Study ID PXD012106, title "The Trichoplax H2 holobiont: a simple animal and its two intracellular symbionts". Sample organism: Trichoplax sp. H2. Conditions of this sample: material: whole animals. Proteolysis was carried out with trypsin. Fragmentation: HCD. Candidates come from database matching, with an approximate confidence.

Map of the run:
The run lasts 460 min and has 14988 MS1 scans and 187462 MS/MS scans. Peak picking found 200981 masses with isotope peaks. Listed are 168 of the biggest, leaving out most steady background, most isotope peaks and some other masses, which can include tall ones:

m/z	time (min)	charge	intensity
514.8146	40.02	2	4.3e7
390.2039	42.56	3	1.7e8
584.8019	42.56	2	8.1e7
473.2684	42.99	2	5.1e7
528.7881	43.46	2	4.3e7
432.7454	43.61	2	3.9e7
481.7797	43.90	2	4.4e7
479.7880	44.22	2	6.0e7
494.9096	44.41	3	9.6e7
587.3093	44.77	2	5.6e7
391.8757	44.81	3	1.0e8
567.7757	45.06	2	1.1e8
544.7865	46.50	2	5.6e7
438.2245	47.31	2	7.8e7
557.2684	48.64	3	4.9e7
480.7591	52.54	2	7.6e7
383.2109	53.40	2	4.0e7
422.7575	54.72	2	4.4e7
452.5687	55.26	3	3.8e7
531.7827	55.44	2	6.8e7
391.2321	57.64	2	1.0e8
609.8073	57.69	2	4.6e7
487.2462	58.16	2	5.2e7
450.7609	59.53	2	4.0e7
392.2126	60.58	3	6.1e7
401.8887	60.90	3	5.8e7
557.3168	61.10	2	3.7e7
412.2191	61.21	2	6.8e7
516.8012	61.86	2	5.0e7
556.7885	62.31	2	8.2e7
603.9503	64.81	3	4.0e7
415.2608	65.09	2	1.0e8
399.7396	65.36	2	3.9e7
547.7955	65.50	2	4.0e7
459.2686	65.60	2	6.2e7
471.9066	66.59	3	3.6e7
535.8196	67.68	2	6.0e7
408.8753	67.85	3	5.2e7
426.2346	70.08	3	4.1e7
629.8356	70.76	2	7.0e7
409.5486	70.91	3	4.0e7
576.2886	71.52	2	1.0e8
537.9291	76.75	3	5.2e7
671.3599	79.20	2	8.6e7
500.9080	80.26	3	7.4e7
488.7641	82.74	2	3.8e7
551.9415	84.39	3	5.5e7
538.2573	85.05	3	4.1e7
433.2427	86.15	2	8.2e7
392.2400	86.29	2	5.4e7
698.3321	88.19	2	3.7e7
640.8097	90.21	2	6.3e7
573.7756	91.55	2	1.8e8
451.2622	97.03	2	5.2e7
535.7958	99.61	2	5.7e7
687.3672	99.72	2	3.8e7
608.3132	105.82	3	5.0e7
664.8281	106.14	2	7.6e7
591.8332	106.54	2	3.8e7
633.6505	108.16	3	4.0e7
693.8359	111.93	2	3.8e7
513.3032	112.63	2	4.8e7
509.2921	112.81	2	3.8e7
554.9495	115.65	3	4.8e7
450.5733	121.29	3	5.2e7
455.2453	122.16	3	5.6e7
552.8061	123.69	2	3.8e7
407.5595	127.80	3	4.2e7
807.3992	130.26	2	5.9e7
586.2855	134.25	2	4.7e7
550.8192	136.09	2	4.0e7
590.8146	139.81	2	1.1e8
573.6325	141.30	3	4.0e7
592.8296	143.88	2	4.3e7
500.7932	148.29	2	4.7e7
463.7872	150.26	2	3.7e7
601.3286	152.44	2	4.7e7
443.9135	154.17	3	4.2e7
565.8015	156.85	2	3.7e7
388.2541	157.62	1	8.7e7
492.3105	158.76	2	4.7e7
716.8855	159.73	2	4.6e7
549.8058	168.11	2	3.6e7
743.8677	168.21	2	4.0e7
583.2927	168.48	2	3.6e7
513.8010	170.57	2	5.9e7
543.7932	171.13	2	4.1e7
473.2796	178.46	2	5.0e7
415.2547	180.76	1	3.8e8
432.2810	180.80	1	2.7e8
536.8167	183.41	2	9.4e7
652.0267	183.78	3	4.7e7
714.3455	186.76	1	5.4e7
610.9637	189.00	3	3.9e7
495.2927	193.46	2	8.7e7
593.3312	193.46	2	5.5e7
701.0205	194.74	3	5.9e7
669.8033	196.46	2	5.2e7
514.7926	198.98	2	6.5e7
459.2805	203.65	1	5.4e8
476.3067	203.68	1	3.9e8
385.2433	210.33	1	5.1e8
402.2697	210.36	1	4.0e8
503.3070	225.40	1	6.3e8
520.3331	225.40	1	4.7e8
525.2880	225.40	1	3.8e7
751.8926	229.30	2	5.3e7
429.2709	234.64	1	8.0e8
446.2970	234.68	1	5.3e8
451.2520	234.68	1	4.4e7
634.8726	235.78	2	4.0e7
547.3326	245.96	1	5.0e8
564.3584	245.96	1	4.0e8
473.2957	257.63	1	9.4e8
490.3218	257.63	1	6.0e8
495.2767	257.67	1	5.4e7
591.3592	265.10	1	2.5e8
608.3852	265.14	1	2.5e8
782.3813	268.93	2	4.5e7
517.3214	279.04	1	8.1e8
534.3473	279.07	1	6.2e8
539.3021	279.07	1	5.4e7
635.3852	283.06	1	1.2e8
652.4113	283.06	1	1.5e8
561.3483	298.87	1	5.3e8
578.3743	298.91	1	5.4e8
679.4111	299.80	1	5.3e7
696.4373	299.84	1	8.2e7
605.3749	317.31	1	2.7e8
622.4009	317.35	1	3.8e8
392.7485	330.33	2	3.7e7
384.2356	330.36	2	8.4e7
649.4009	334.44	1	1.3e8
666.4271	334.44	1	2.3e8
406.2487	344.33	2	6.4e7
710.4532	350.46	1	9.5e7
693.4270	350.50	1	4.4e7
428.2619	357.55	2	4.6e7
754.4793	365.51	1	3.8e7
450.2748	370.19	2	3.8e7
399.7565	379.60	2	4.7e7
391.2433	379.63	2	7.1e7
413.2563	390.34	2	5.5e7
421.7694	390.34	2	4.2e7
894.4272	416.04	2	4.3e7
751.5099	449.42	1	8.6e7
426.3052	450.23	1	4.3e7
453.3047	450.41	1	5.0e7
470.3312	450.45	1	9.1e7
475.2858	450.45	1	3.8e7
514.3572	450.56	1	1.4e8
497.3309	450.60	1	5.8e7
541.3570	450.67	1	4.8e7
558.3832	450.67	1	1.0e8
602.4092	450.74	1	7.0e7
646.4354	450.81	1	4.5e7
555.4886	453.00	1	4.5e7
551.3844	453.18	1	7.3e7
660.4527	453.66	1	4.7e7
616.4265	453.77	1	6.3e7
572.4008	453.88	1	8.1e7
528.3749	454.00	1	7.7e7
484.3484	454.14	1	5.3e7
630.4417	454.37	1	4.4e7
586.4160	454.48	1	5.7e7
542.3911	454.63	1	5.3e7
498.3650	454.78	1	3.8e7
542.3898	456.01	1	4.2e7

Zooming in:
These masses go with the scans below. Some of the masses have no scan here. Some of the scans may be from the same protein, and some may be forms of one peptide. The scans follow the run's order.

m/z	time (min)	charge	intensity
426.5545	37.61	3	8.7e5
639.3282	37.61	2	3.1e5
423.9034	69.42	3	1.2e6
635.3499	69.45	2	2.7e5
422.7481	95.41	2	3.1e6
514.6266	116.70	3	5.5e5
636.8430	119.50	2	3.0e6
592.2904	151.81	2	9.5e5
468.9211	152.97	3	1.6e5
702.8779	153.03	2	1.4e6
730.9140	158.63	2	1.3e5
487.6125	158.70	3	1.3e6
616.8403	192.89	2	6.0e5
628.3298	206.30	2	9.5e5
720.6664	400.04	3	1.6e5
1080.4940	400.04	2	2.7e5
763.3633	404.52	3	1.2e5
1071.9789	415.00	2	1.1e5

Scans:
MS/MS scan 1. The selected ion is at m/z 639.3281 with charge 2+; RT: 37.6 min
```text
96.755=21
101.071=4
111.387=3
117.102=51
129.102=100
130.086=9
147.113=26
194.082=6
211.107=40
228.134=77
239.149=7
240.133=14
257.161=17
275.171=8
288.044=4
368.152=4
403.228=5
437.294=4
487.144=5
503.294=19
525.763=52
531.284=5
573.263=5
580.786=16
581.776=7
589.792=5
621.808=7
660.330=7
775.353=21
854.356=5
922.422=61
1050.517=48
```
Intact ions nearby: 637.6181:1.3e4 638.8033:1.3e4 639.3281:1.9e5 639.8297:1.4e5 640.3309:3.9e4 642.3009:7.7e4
Likeliest peptide: VQKFDEQQQK (confidence 0.99)
Source protein: GOLD domain-containing protein (TRIADDRAFT_38009, B3S308, Trichoplax adhaerens)
Fragment matches:
* 101.07 = Imm-Q
* 129.10 = y1-18
* 130.09 = y1-17
* 147.11 = y1
* 211.11 = b2-17
* 228.13 = b2
* 257.16 = y2-18
* 275.17 = y2
* 403.23 = y3
* 503.29 = b4
* 525.76 = y8(2+)
* 531.28 = y4
* 580.79 = y9-18(2+)
* 589.79 = y9(2+)
* 660.33 = y5
* 775.35 = y6
* 922.42 = y7
* 1050.52 = y8

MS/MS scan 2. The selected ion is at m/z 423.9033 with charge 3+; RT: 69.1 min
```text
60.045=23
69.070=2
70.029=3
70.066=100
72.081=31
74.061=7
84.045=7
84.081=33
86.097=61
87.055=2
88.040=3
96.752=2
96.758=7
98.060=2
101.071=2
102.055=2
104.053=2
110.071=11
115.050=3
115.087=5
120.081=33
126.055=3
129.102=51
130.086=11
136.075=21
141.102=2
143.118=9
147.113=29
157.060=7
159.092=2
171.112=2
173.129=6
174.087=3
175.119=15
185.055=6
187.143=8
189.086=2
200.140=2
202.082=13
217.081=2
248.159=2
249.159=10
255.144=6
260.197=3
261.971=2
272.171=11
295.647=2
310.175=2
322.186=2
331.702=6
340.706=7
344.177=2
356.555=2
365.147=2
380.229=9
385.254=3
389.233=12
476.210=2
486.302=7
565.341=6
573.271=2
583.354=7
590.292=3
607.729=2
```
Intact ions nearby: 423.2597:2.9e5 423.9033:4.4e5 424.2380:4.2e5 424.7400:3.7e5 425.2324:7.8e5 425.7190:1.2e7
Likeliest peptide: SNYKPPPTIPR (confidence 0.99)
Source protein: Radial spokehead-like protein (TRIADDRAFT_61253, B3SAG7, Trichoplax adhaerens)
Fragment matches:
* 60.05 = a1
* 70.07 = Imm-P
* 74.06 = Imm-T
* 84.08 = Imm-K-17
* 86.10 = Imm-L/I
* 87.06 = Imm-N
* 136.08 = Imm-Y
* 174.09 = a2
* 175.12 = y1
* 185.06 = b2-17
* 202.08 = b2
* 255.14 = y2-17
* 272.17 = y2
* 295.65 = b5(2+)
* 331.70 = y6-18(2+)
* 340.71 = y6(2+)
* 344.18 = b6(2+)
* 365.15 = b3
* 380.23 = y7-18(2+)
* 385.25 = y3
* 389.23 = y7(2+)
* 476.21 = b4-17
* 486.30 = y4
* 565.34 = y5-18
* 573.27 = b5-17
* 583.35 = y5
* 590.29 = b5

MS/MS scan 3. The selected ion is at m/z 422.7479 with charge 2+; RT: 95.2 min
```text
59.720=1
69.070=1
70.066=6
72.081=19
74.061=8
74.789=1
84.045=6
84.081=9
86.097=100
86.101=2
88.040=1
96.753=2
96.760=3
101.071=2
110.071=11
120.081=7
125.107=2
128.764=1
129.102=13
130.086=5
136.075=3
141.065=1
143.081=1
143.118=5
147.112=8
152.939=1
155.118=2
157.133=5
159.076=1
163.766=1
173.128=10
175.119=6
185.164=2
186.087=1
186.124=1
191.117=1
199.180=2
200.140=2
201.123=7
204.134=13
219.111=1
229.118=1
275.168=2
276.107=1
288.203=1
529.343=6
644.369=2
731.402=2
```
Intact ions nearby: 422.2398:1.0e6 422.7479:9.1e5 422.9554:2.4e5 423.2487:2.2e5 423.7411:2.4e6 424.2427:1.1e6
Likeliest peptide: LSDLQIR (confidence 0.65)
Source protein: GOLD domain-containing protein (TRIADDRAFT_38009, B3S308, Trichoplax adhaerens), if the peptide is right
Fragment matches:
* 84.05 = Imm-Q-17
* 86.10 = Imm-L/I
* 88.04 = Imm-D
* 101.07 = Imm-Q
* 173.13 = a2
* 175.12 = y1
* 201.12 = b2
* 229.12 = int. DL
* 288.20 = y2
* 529.34 = y4
* 644.37 = y5
* 731.40 = y6

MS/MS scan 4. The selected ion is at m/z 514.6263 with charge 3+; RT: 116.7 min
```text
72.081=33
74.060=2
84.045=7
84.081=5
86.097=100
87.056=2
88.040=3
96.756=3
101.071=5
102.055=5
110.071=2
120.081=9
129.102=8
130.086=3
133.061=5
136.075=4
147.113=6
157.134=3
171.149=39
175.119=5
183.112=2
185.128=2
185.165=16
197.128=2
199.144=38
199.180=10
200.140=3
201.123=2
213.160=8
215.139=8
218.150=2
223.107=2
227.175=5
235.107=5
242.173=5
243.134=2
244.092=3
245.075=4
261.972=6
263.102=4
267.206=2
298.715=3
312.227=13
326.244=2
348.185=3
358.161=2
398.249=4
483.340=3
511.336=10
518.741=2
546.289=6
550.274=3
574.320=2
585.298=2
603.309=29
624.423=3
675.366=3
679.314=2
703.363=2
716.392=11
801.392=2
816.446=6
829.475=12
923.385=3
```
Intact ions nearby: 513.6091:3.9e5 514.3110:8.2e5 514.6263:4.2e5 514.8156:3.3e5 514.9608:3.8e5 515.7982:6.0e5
Likeliest peptide: LRQLIDQTDQIAK (confidence 0.99)
Source protein: GOLD domain-containing protein (TRIADDRAFT_38009, B3S308, Trichoplax adhaerens)
Fragment matches:
* 74.06 = y1(2+)
* 84.05 = Imm-Q-17
* 84.08 = Imm-K-17
* 86.10 = Imm-L/I
* 88.04 = Imm-D
* 101.07 = Imm-Q
* 129.10 = y1-18
* 130.09 = y1-17
* 147.11 = y1
* 200.14 = y2-18
* 201.12 = y2-17
* 218.15 = y2
* 398.25 = b3
* 483.34 = a4
* 511.34 = b4
* 574.32 = y5
* 624.42 = b5
* 675.37 = y6
Further peaks fit a co-eluting peptide: VVLLGPTGSGK/2 at m/z 514.31, with b2 199.14, b3 312.23, y4 348.19, y6 546.29, y7 603.31, y8 716.39, y9 829.48

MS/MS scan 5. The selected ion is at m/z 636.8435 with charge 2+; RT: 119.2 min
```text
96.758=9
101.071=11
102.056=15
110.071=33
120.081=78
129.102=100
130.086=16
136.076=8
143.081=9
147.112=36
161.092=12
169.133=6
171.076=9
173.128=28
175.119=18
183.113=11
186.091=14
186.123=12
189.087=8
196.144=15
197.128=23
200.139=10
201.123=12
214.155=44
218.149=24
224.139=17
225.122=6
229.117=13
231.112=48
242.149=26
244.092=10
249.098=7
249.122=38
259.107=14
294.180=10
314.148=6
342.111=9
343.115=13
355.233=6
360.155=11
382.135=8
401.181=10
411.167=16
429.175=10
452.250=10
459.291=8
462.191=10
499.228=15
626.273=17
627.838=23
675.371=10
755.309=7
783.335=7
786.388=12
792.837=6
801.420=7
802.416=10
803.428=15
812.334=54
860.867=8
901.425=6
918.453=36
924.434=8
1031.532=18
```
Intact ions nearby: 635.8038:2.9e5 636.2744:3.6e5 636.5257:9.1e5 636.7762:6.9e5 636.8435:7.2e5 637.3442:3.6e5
Relative to scan 4, the neutral mass is about 269.18 Da lighter. The peaks in common include that scan's y1, y2 and y6. Moved by the same mass: scan 4's b4 to 242.15 (b2 here), b5 to 355.23 (b3 here).
Likeliest peptide: QLIDQTDQIAK (confidence 0.99)
Source protein: GOLD domain-containing protein (TRIADDRAFT_38009, B3S308, Trichoplax adhaerens)
Fragment matches:
* 101.07 = a1
* 129.10 = y1-18
* 130.09 = y1-17
* 147.11 = y1
* 200.14 = y2-18
* 201.12 = y2-17
* 214.16 = a2
* 218.15 = y2
* 224.14 = b2-18
* 225.12 = b2-17
* 242.15 = b2
* 355.23 = b3
* 452.25 = b4-18
* 459.29 = y4
* 627.84 = p-18(2+)
* 675.37 = y6
* 803.43 = y7
* 901.43 = y8-17
* 918.45 = y8
* 924.43 = b8-18
* 1031.53 = y9

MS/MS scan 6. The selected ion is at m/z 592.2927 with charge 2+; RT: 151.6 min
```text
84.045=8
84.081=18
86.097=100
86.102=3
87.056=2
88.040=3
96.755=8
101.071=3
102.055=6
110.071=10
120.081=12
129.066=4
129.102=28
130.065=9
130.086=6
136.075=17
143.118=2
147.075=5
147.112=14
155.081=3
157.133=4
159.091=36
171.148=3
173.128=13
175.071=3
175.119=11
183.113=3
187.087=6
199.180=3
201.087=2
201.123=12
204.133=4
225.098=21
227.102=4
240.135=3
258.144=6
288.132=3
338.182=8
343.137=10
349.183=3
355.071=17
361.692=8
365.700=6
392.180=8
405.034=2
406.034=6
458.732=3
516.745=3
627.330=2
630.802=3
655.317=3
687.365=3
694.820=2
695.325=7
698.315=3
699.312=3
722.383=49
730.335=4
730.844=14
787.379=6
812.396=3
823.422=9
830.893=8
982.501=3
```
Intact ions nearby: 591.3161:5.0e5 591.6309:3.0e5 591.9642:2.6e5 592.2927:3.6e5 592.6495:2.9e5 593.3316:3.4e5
Likeliest peptide: SSWTPYLSSR (confidence 0.90)
Source protein: Radial spokehead-like protein (TRIADDRAFT_61253, B3SAG7, Trichoplax adhaerens)
Fragment matches:
* 86.10 = Imm-L/I
* 136.08 = Imm-Y
* 147.08 = a2
* 159.09 = Imm-W
* 173.13 = int. LS-28
* 175.07 = b2
* 175.12 = y1
* 183.11 = int. LS-18
* 201.12 = int. LS
* 288.13 = int. WT
* 343.14 = b3-18
* 349.18 = y3
* 361.69 = y6(2+)
* 722.38 = y6

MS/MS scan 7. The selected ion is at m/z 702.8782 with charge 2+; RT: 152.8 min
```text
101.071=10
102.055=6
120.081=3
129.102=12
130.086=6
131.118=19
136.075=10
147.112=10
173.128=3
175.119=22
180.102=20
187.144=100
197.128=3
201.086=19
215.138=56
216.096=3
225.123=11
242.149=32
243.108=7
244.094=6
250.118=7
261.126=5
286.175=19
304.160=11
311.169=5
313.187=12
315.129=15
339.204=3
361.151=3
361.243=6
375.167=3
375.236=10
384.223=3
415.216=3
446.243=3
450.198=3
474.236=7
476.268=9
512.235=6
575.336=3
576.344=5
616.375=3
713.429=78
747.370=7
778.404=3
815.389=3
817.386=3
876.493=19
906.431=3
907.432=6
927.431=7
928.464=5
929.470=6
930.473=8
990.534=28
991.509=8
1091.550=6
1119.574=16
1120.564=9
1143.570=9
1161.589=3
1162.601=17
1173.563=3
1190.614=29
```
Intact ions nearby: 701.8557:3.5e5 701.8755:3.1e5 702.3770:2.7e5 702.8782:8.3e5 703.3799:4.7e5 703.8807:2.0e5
Likeliest peptide: TLAENYPLQTVR (confidence 0.99)
Source protein: Radial spokehead-like protein (TRIADDRAFT_61253, B3SAG7, Trichoplax adhaerens)
Fragment matches:
* 101.07 = Imm-Q
* 102.06 = Imm-E
* 136.08 = Imm-Y
* 175.12 = y1
* 187.14 = a2
* 197.13 = b2-18
* 201.09 = int. AE
* 215.14 = b2
* 216.10 = int. EN-28
* 242.15 = int. LQ
* 244.09 = int. EN
* 286.18 = b3
* 315.13 = int. AEN
* 339.20 = int. PLQ
* 375.17 = int. NYP
* 375.24 = y3
* 415.22 = b4
* 512.24 = b5-17
* 616.38 = y5
* 713.43 = y6
* 876.49 = y7
* 990.53 = y8
* 1119.57 = y9
* 1190.61 = y10

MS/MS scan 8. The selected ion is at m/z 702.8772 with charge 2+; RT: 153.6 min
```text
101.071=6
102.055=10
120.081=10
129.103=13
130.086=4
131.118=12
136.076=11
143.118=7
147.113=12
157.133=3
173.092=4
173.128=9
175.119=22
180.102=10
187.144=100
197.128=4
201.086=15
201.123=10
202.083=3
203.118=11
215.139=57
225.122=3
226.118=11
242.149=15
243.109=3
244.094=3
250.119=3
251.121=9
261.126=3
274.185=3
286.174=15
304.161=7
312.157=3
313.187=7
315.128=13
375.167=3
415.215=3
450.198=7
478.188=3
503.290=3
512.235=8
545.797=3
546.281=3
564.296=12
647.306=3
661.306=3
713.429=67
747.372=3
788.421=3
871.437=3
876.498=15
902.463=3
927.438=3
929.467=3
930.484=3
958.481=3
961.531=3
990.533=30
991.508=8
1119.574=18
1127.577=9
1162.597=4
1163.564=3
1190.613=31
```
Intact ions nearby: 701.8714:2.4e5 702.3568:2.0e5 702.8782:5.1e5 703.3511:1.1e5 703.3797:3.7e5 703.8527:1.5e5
Same precursor as scan 7. The peaks in common include scan 7's b3, b4, y1, y6, y7, y8, y9 and y10.
Likeliest peptide: TLAENYPLQTVR (confidence 0.99)
Source protein: Radial spokehead-like protein (TRIADDRAFT_61253, B3SAG7, Trichoplax adhaerens)
Fragment matches:
* 101.07 = Imm-Q
* 102.06 = Imm-E
* 136.08 = Imm-Y
* 173.09 = int. AE-28
* 173.13 = int. TV-28
* 175.12 = y1
* 187.14 = a2
* 197.13 = b2-18
* 201.09 = int. AE
* 201.12 = int. TV
* 215.14 = b2
* 242.15 = int. LQ
* 244.09 = int. EN
* 274.19 = y2
* 286.17 = b3
* 315.13 = int. AEN
* 375.17 = int. NYP
* 415.22 = b4
* 478.19 = int. AENY
* 503.29 = y4
* 512.24 = b5-17
* 713.43 = y6
* 876.50 = y7
* 902.46 = b8
* 990.53 = y8
* 1119.57 = y9
* 1190.61 = y10

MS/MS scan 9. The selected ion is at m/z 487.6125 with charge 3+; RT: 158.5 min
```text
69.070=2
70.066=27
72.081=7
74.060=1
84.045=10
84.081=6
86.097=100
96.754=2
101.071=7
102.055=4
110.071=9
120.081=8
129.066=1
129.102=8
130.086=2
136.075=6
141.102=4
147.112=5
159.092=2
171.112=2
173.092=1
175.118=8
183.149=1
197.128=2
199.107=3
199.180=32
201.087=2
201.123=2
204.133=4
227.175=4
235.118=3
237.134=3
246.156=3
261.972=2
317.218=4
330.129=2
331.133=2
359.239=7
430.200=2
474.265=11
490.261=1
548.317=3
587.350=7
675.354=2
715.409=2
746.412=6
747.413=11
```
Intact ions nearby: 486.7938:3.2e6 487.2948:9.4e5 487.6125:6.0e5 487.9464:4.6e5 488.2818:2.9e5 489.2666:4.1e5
Likeliest peptide: LPHVTPTQIDIAR (confidence 0.99)
Source protein: Radial spokehead-like protein (TRIADDRAFT_61253, B3SAG7, Trichoplax adhaerens)
Fragment matches:
* 70.07 = Imm-P
* 72.08 = Imm-V
* 74.06 = Imm-T
* 84.05 = Imm-Q-17
* 86.10 = Imm-L/I
* 101.07 = Imm-Q
* 110.07 = Imm-H
* 171.11 = int. TP-28
* 175.12 = y1
* 183.15 = a2
* 199.11 = int. TP
* 201.12 = int. VT
* 235.12 = int. PH
* 237.13 = int. HV
* 246.16 = y2
* 359.24 = y3
* 474.27 = y4
* 548.32 = b5
* 587.35 = y5
* 715.41 = y6
* 746.41 = b7

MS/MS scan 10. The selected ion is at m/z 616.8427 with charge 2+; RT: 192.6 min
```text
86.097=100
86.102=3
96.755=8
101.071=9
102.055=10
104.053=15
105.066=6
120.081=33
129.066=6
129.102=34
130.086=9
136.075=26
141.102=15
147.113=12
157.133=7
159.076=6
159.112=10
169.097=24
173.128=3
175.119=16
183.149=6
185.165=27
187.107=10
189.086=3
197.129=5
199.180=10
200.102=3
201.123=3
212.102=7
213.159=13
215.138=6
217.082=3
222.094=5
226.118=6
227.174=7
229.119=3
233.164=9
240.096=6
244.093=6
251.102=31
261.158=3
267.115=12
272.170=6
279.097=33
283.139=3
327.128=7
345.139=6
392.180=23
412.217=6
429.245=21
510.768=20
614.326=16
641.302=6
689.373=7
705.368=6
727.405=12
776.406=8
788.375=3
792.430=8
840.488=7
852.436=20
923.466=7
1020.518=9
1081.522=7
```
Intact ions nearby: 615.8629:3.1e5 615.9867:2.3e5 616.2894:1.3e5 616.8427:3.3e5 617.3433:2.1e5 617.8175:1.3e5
Likeliest peptide: LVPAYAC[+57.0215]AVLR (confidence 0.98)
Source protein: Radial spokehead-like protein (TRIADDRAFT_61253, B3SAG7, Trichoplax adhaerens)
Fragment matches:
* 86.10 = Imm-L/I
* 136.08 = Imm-Y
* 175.12 = y1
* 185.17 = a2
* 213.16 = b2
* 510.77 = y9(2+)
* 689.37 = y6
* 852.44 = y7
* 923.47 = y8
* 1020.52 = y9

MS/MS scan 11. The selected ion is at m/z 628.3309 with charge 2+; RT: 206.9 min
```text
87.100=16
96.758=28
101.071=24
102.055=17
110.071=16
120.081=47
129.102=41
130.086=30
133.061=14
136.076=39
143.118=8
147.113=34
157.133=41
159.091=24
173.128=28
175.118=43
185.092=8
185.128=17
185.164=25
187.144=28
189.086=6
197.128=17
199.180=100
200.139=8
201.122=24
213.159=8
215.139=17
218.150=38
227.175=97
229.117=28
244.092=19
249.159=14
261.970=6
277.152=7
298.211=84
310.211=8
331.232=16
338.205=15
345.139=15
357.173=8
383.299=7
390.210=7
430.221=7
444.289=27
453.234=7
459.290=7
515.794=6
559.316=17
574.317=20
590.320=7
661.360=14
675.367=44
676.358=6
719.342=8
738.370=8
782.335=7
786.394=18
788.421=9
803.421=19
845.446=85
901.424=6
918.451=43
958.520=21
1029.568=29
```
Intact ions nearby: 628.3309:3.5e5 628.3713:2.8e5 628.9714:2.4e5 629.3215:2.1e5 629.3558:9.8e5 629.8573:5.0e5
Relative to scan 5, this peptide measures about 17.03 Da lighter. Recurring here: scan 5's y1, y2, y4, y6, y7 and y8. Shifted by that mass: scan 5's b3 to 338.21.
Likeliest peptide: [-17.0265]-QLIDQTDQIAK (confidence 0.99)
Source protein: GOLD domain-containing protein (TRIADDRAFT_38009, B3S308, Trichoplax adhaerens)
Fragment matches:
* 101.07 = Imm-Q
* 129.10 = y1-18
* 130.09 = y1-17
* 147.11 = y1
* 197.13 = a2
* 200.14 = y2-18
* 201.12 = y2-17
* 218.15 = y2
* 310.21 = a3
* 331.23 = y3
* 338.21 = b3
* 345.14 = int. DQT
* 357.17 = int. IDQ
* 453.23 = b4
* 459.29 = y4
* 574.32 = y5
* 675.37 = y6
* 786.39 = y7-17
* 803.42 = y7
* 901.42 = y8-17
* 918.45 = y8

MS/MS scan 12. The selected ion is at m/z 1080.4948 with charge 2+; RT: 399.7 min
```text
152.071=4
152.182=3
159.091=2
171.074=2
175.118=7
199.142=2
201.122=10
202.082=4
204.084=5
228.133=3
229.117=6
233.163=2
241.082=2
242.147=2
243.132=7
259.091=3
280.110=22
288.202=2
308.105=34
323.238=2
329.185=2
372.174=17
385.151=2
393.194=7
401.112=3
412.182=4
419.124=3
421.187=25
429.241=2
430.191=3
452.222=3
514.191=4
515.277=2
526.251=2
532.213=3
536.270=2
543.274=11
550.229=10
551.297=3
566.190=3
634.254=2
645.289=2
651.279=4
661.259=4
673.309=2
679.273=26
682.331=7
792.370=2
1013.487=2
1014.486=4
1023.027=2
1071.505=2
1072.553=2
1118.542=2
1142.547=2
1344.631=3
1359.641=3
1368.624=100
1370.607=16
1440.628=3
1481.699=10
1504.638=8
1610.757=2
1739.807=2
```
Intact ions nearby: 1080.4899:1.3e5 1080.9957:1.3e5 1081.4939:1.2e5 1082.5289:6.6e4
Likeliest peptide: C[+57.0215]FIEEIPEETMVMVNYR (confidence 0.99)
Source protein: GOLD domain-containing protein (TRIADDRAFT_38009, B3S308, Trichoplax adhaerens)
Fragment matches:
* 175.12 = y1
* 241.08 = int. EE-18
* 243.13 = int. IE
* 259.09 = int. EE
* 280.11 = a2
* 308.11 = b2
* 372.17 = int. IEE
* 393.19 = a3
* 421.19 = b3
* 452.22 = y3
* 532.21 = b4-18
* 550.23 = b4
* 551.30 = y4
* 651.28 = a5
* 661.26 = b5-18
* 679.27 = b5
* 682.33 = y5
* 1013.49 = y8
* 1368.62 = y11
* 1481.70 = y12
* 1610.76 = y13
* 1739.81 = y14

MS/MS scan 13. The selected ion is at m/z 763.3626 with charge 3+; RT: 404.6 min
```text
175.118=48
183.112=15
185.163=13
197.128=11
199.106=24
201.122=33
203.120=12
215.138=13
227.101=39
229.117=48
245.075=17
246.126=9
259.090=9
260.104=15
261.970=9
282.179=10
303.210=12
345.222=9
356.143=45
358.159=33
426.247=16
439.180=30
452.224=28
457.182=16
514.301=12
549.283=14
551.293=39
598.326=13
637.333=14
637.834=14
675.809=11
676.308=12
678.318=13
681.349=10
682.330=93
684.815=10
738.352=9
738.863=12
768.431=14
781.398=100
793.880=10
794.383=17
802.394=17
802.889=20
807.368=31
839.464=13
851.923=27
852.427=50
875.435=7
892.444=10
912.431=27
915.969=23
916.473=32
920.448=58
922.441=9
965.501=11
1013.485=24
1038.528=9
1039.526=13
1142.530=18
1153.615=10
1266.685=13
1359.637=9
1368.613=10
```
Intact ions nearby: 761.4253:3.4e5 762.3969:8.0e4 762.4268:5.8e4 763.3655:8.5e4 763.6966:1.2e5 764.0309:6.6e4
Relative to scan 12, the neutral mass is about 128.09 Da heavier. Shared peaks include scan 12's y1, y3, y4, y5, y8 and y11. Moved by the same mass: that scan's b3 to 549.28 (b4 here), b4 to 678.32 (b5 here), b5 to 807.37 (b6 here).
Likeliest peptide: KC[+57.0215]FIEEIPEETMVMVNYR (confidence 0.99)
Source protein: GOLD domain-containing protein (TRIADDRAFT_38009, B3S308, Trichoplax adhaerens)
Fragment matches:
* 175.12 = y1
* 356.14 = int. PEE
* 452.22 = y3
* 549.28 = b4
* 551.29 = y4
* 675.81 = y11-18(2+)
* 676.31 = y11-17(2+)
* 678.32 = b5
* 682.33 = y5
* 684.82 = y11(2+)
* 781.40 = y6
* 807.37 = b6
* 912.43 = y7
* 920.45 = b7
* 1013.49 = y8
* 1142.53 = y9
* 1368.61 = y11

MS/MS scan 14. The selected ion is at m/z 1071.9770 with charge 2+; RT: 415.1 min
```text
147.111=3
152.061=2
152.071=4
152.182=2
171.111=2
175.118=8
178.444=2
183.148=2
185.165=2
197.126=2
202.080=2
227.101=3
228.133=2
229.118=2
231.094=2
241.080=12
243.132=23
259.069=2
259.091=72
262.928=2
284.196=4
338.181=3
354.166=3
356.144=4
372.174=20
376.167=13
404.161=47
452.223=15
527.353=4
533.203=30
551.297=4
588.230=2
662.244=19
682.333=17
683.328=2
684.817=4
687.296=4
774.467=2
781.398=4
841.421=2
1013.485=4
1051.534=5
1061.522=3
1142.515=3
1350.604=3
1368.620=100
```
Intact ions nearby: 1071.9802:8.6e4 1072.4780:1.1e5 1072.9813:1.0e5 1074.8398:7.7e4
Against scan 12, this peptide measures about 17.04 Da lighter. Shared peaks include scan 12's y1, y3, y5, y8 and y11. Moved by the same mass: that scan's b3 to 404.16, b4 to 533.20, b5 to 662.24.
Likeliest peptide: C[+39.9949]FIEEIPEETMVMVNYR (confidence 0.70)
Source protein: GOLD domain-containing protein (TRIADDRAFT_38009, B3S308, Trichoplax adhaerens), if the peptide is right
Fragment matches:
* 175.12 = y1
* 227.10 = int. PE
* 231.09 = int. ET
* 241.08 = int. EE-18
* 243.13 = int. IE
* 259.09 = int. EE
* 338.18 = y2
* 354.17 = int. IEE-18
* 356.14 = int. PEE
* 372.17 = int. IEE
* 376.17 = a3
* 404.16 = b3
* 452.22 = y3
* 533.20 = b4
* 588.23 = int. PEETM
* 662.24 = b5
* 682.33 = y5
* 684.82 = y11(2+)
* 687.30 = int. PEETMV
* 781.40 = y6
* 1013.49 = y8
* 1350.60 = y11-18
* 1368.62 = y11

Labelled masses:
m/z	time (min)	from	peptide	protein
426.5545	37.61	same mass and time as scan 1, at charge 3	VQKFDEQQQK	GOLD domain-containing protein (B3S308)
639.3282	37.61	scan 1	VQKFDEQQQK	GOLD domain-containing protein (B3S308)
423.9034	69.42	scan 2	SNYKPPPTIPR	Radial spokehead-like protein (B3SAG7)
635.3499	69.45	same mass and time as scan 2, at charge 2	SNYKPPPTIPR	Radial spokehead-like protein (B3SAG7)
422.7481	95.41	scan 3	LSDLQIR (uncertain)	GOLD domain-containing protein (B3S308), if the peptide is right
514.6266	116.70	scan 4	LRQLIDQTDQIAK	GOLD domain-containing protein (B3S308)
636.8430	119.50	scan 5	QLIDQTDQIAK	GOLD domain-containing protein (B3S308)
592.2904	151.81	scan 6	SSWTPYLSSR	Radial spokehead-like protein (B3SAG7)
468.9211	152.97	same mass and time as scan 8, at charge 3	TLAENYPLQTVR	Radial spokehead-like protein (B3SAG7)
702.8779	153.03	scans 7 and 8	TLAENYPLQTVR	Radial spokehead-like protein (B3SAG7)
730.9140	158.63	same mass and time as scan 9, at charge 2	LPHVTPTQIDIAR	Radial spokehead-like protein (B3SAG7)
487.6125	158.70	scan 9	LPHVTPTQIDIAR	Radial spokehead-like protein (B3SAG7)
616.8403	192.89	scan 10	LVPAYAC[+57.0215]AVLR	Radial spokehead-like protein (B3SAG7)
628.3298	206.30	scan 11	[-17.0265]-QLIDQTDQIAK	GOLD domain-containing protein (B3S308)
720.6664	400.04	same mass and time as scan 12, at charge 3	C[+57.0215]FIEEIPEETMVMVNYR	GOLD domain-containing protein (B3S308)
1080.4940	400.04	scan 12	C[+57.0215]FIEEIPEETMVMVNYR	GOLD domain-containing protein (B3S308)
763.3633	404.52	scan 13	KC[+57.0215]FIEEIPEETMVMVNYR	GOLD domain-containing protein (B3S308)
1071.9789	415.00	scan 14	C[+39.9949]FIEEIPEETMVMVNYR (uncertain)	GOLD domain-containing protein (B3S308), if the peptide is right

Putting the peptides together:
- Scans 1, 4, 5, 11, 12 and 13: 5 peptides of GOLD domain-containing protein (TRIADDRAFT_38009, B3S308, Trichoplax adhaerens). These scans cover residues 24-51 and 143-155 of its 210 residues. Scans 3 and 14 may belong here too.
- Scans 2, 6, 7, 8, 9 and 10: 5 peptides of Radial spokehead-like protein (TRIADDRAFT_61253, B3SAG7, Trichoplax adhaerens). These scans cover residues 148-159, 218-228, 253-265 and 415-435 of its 526 residues.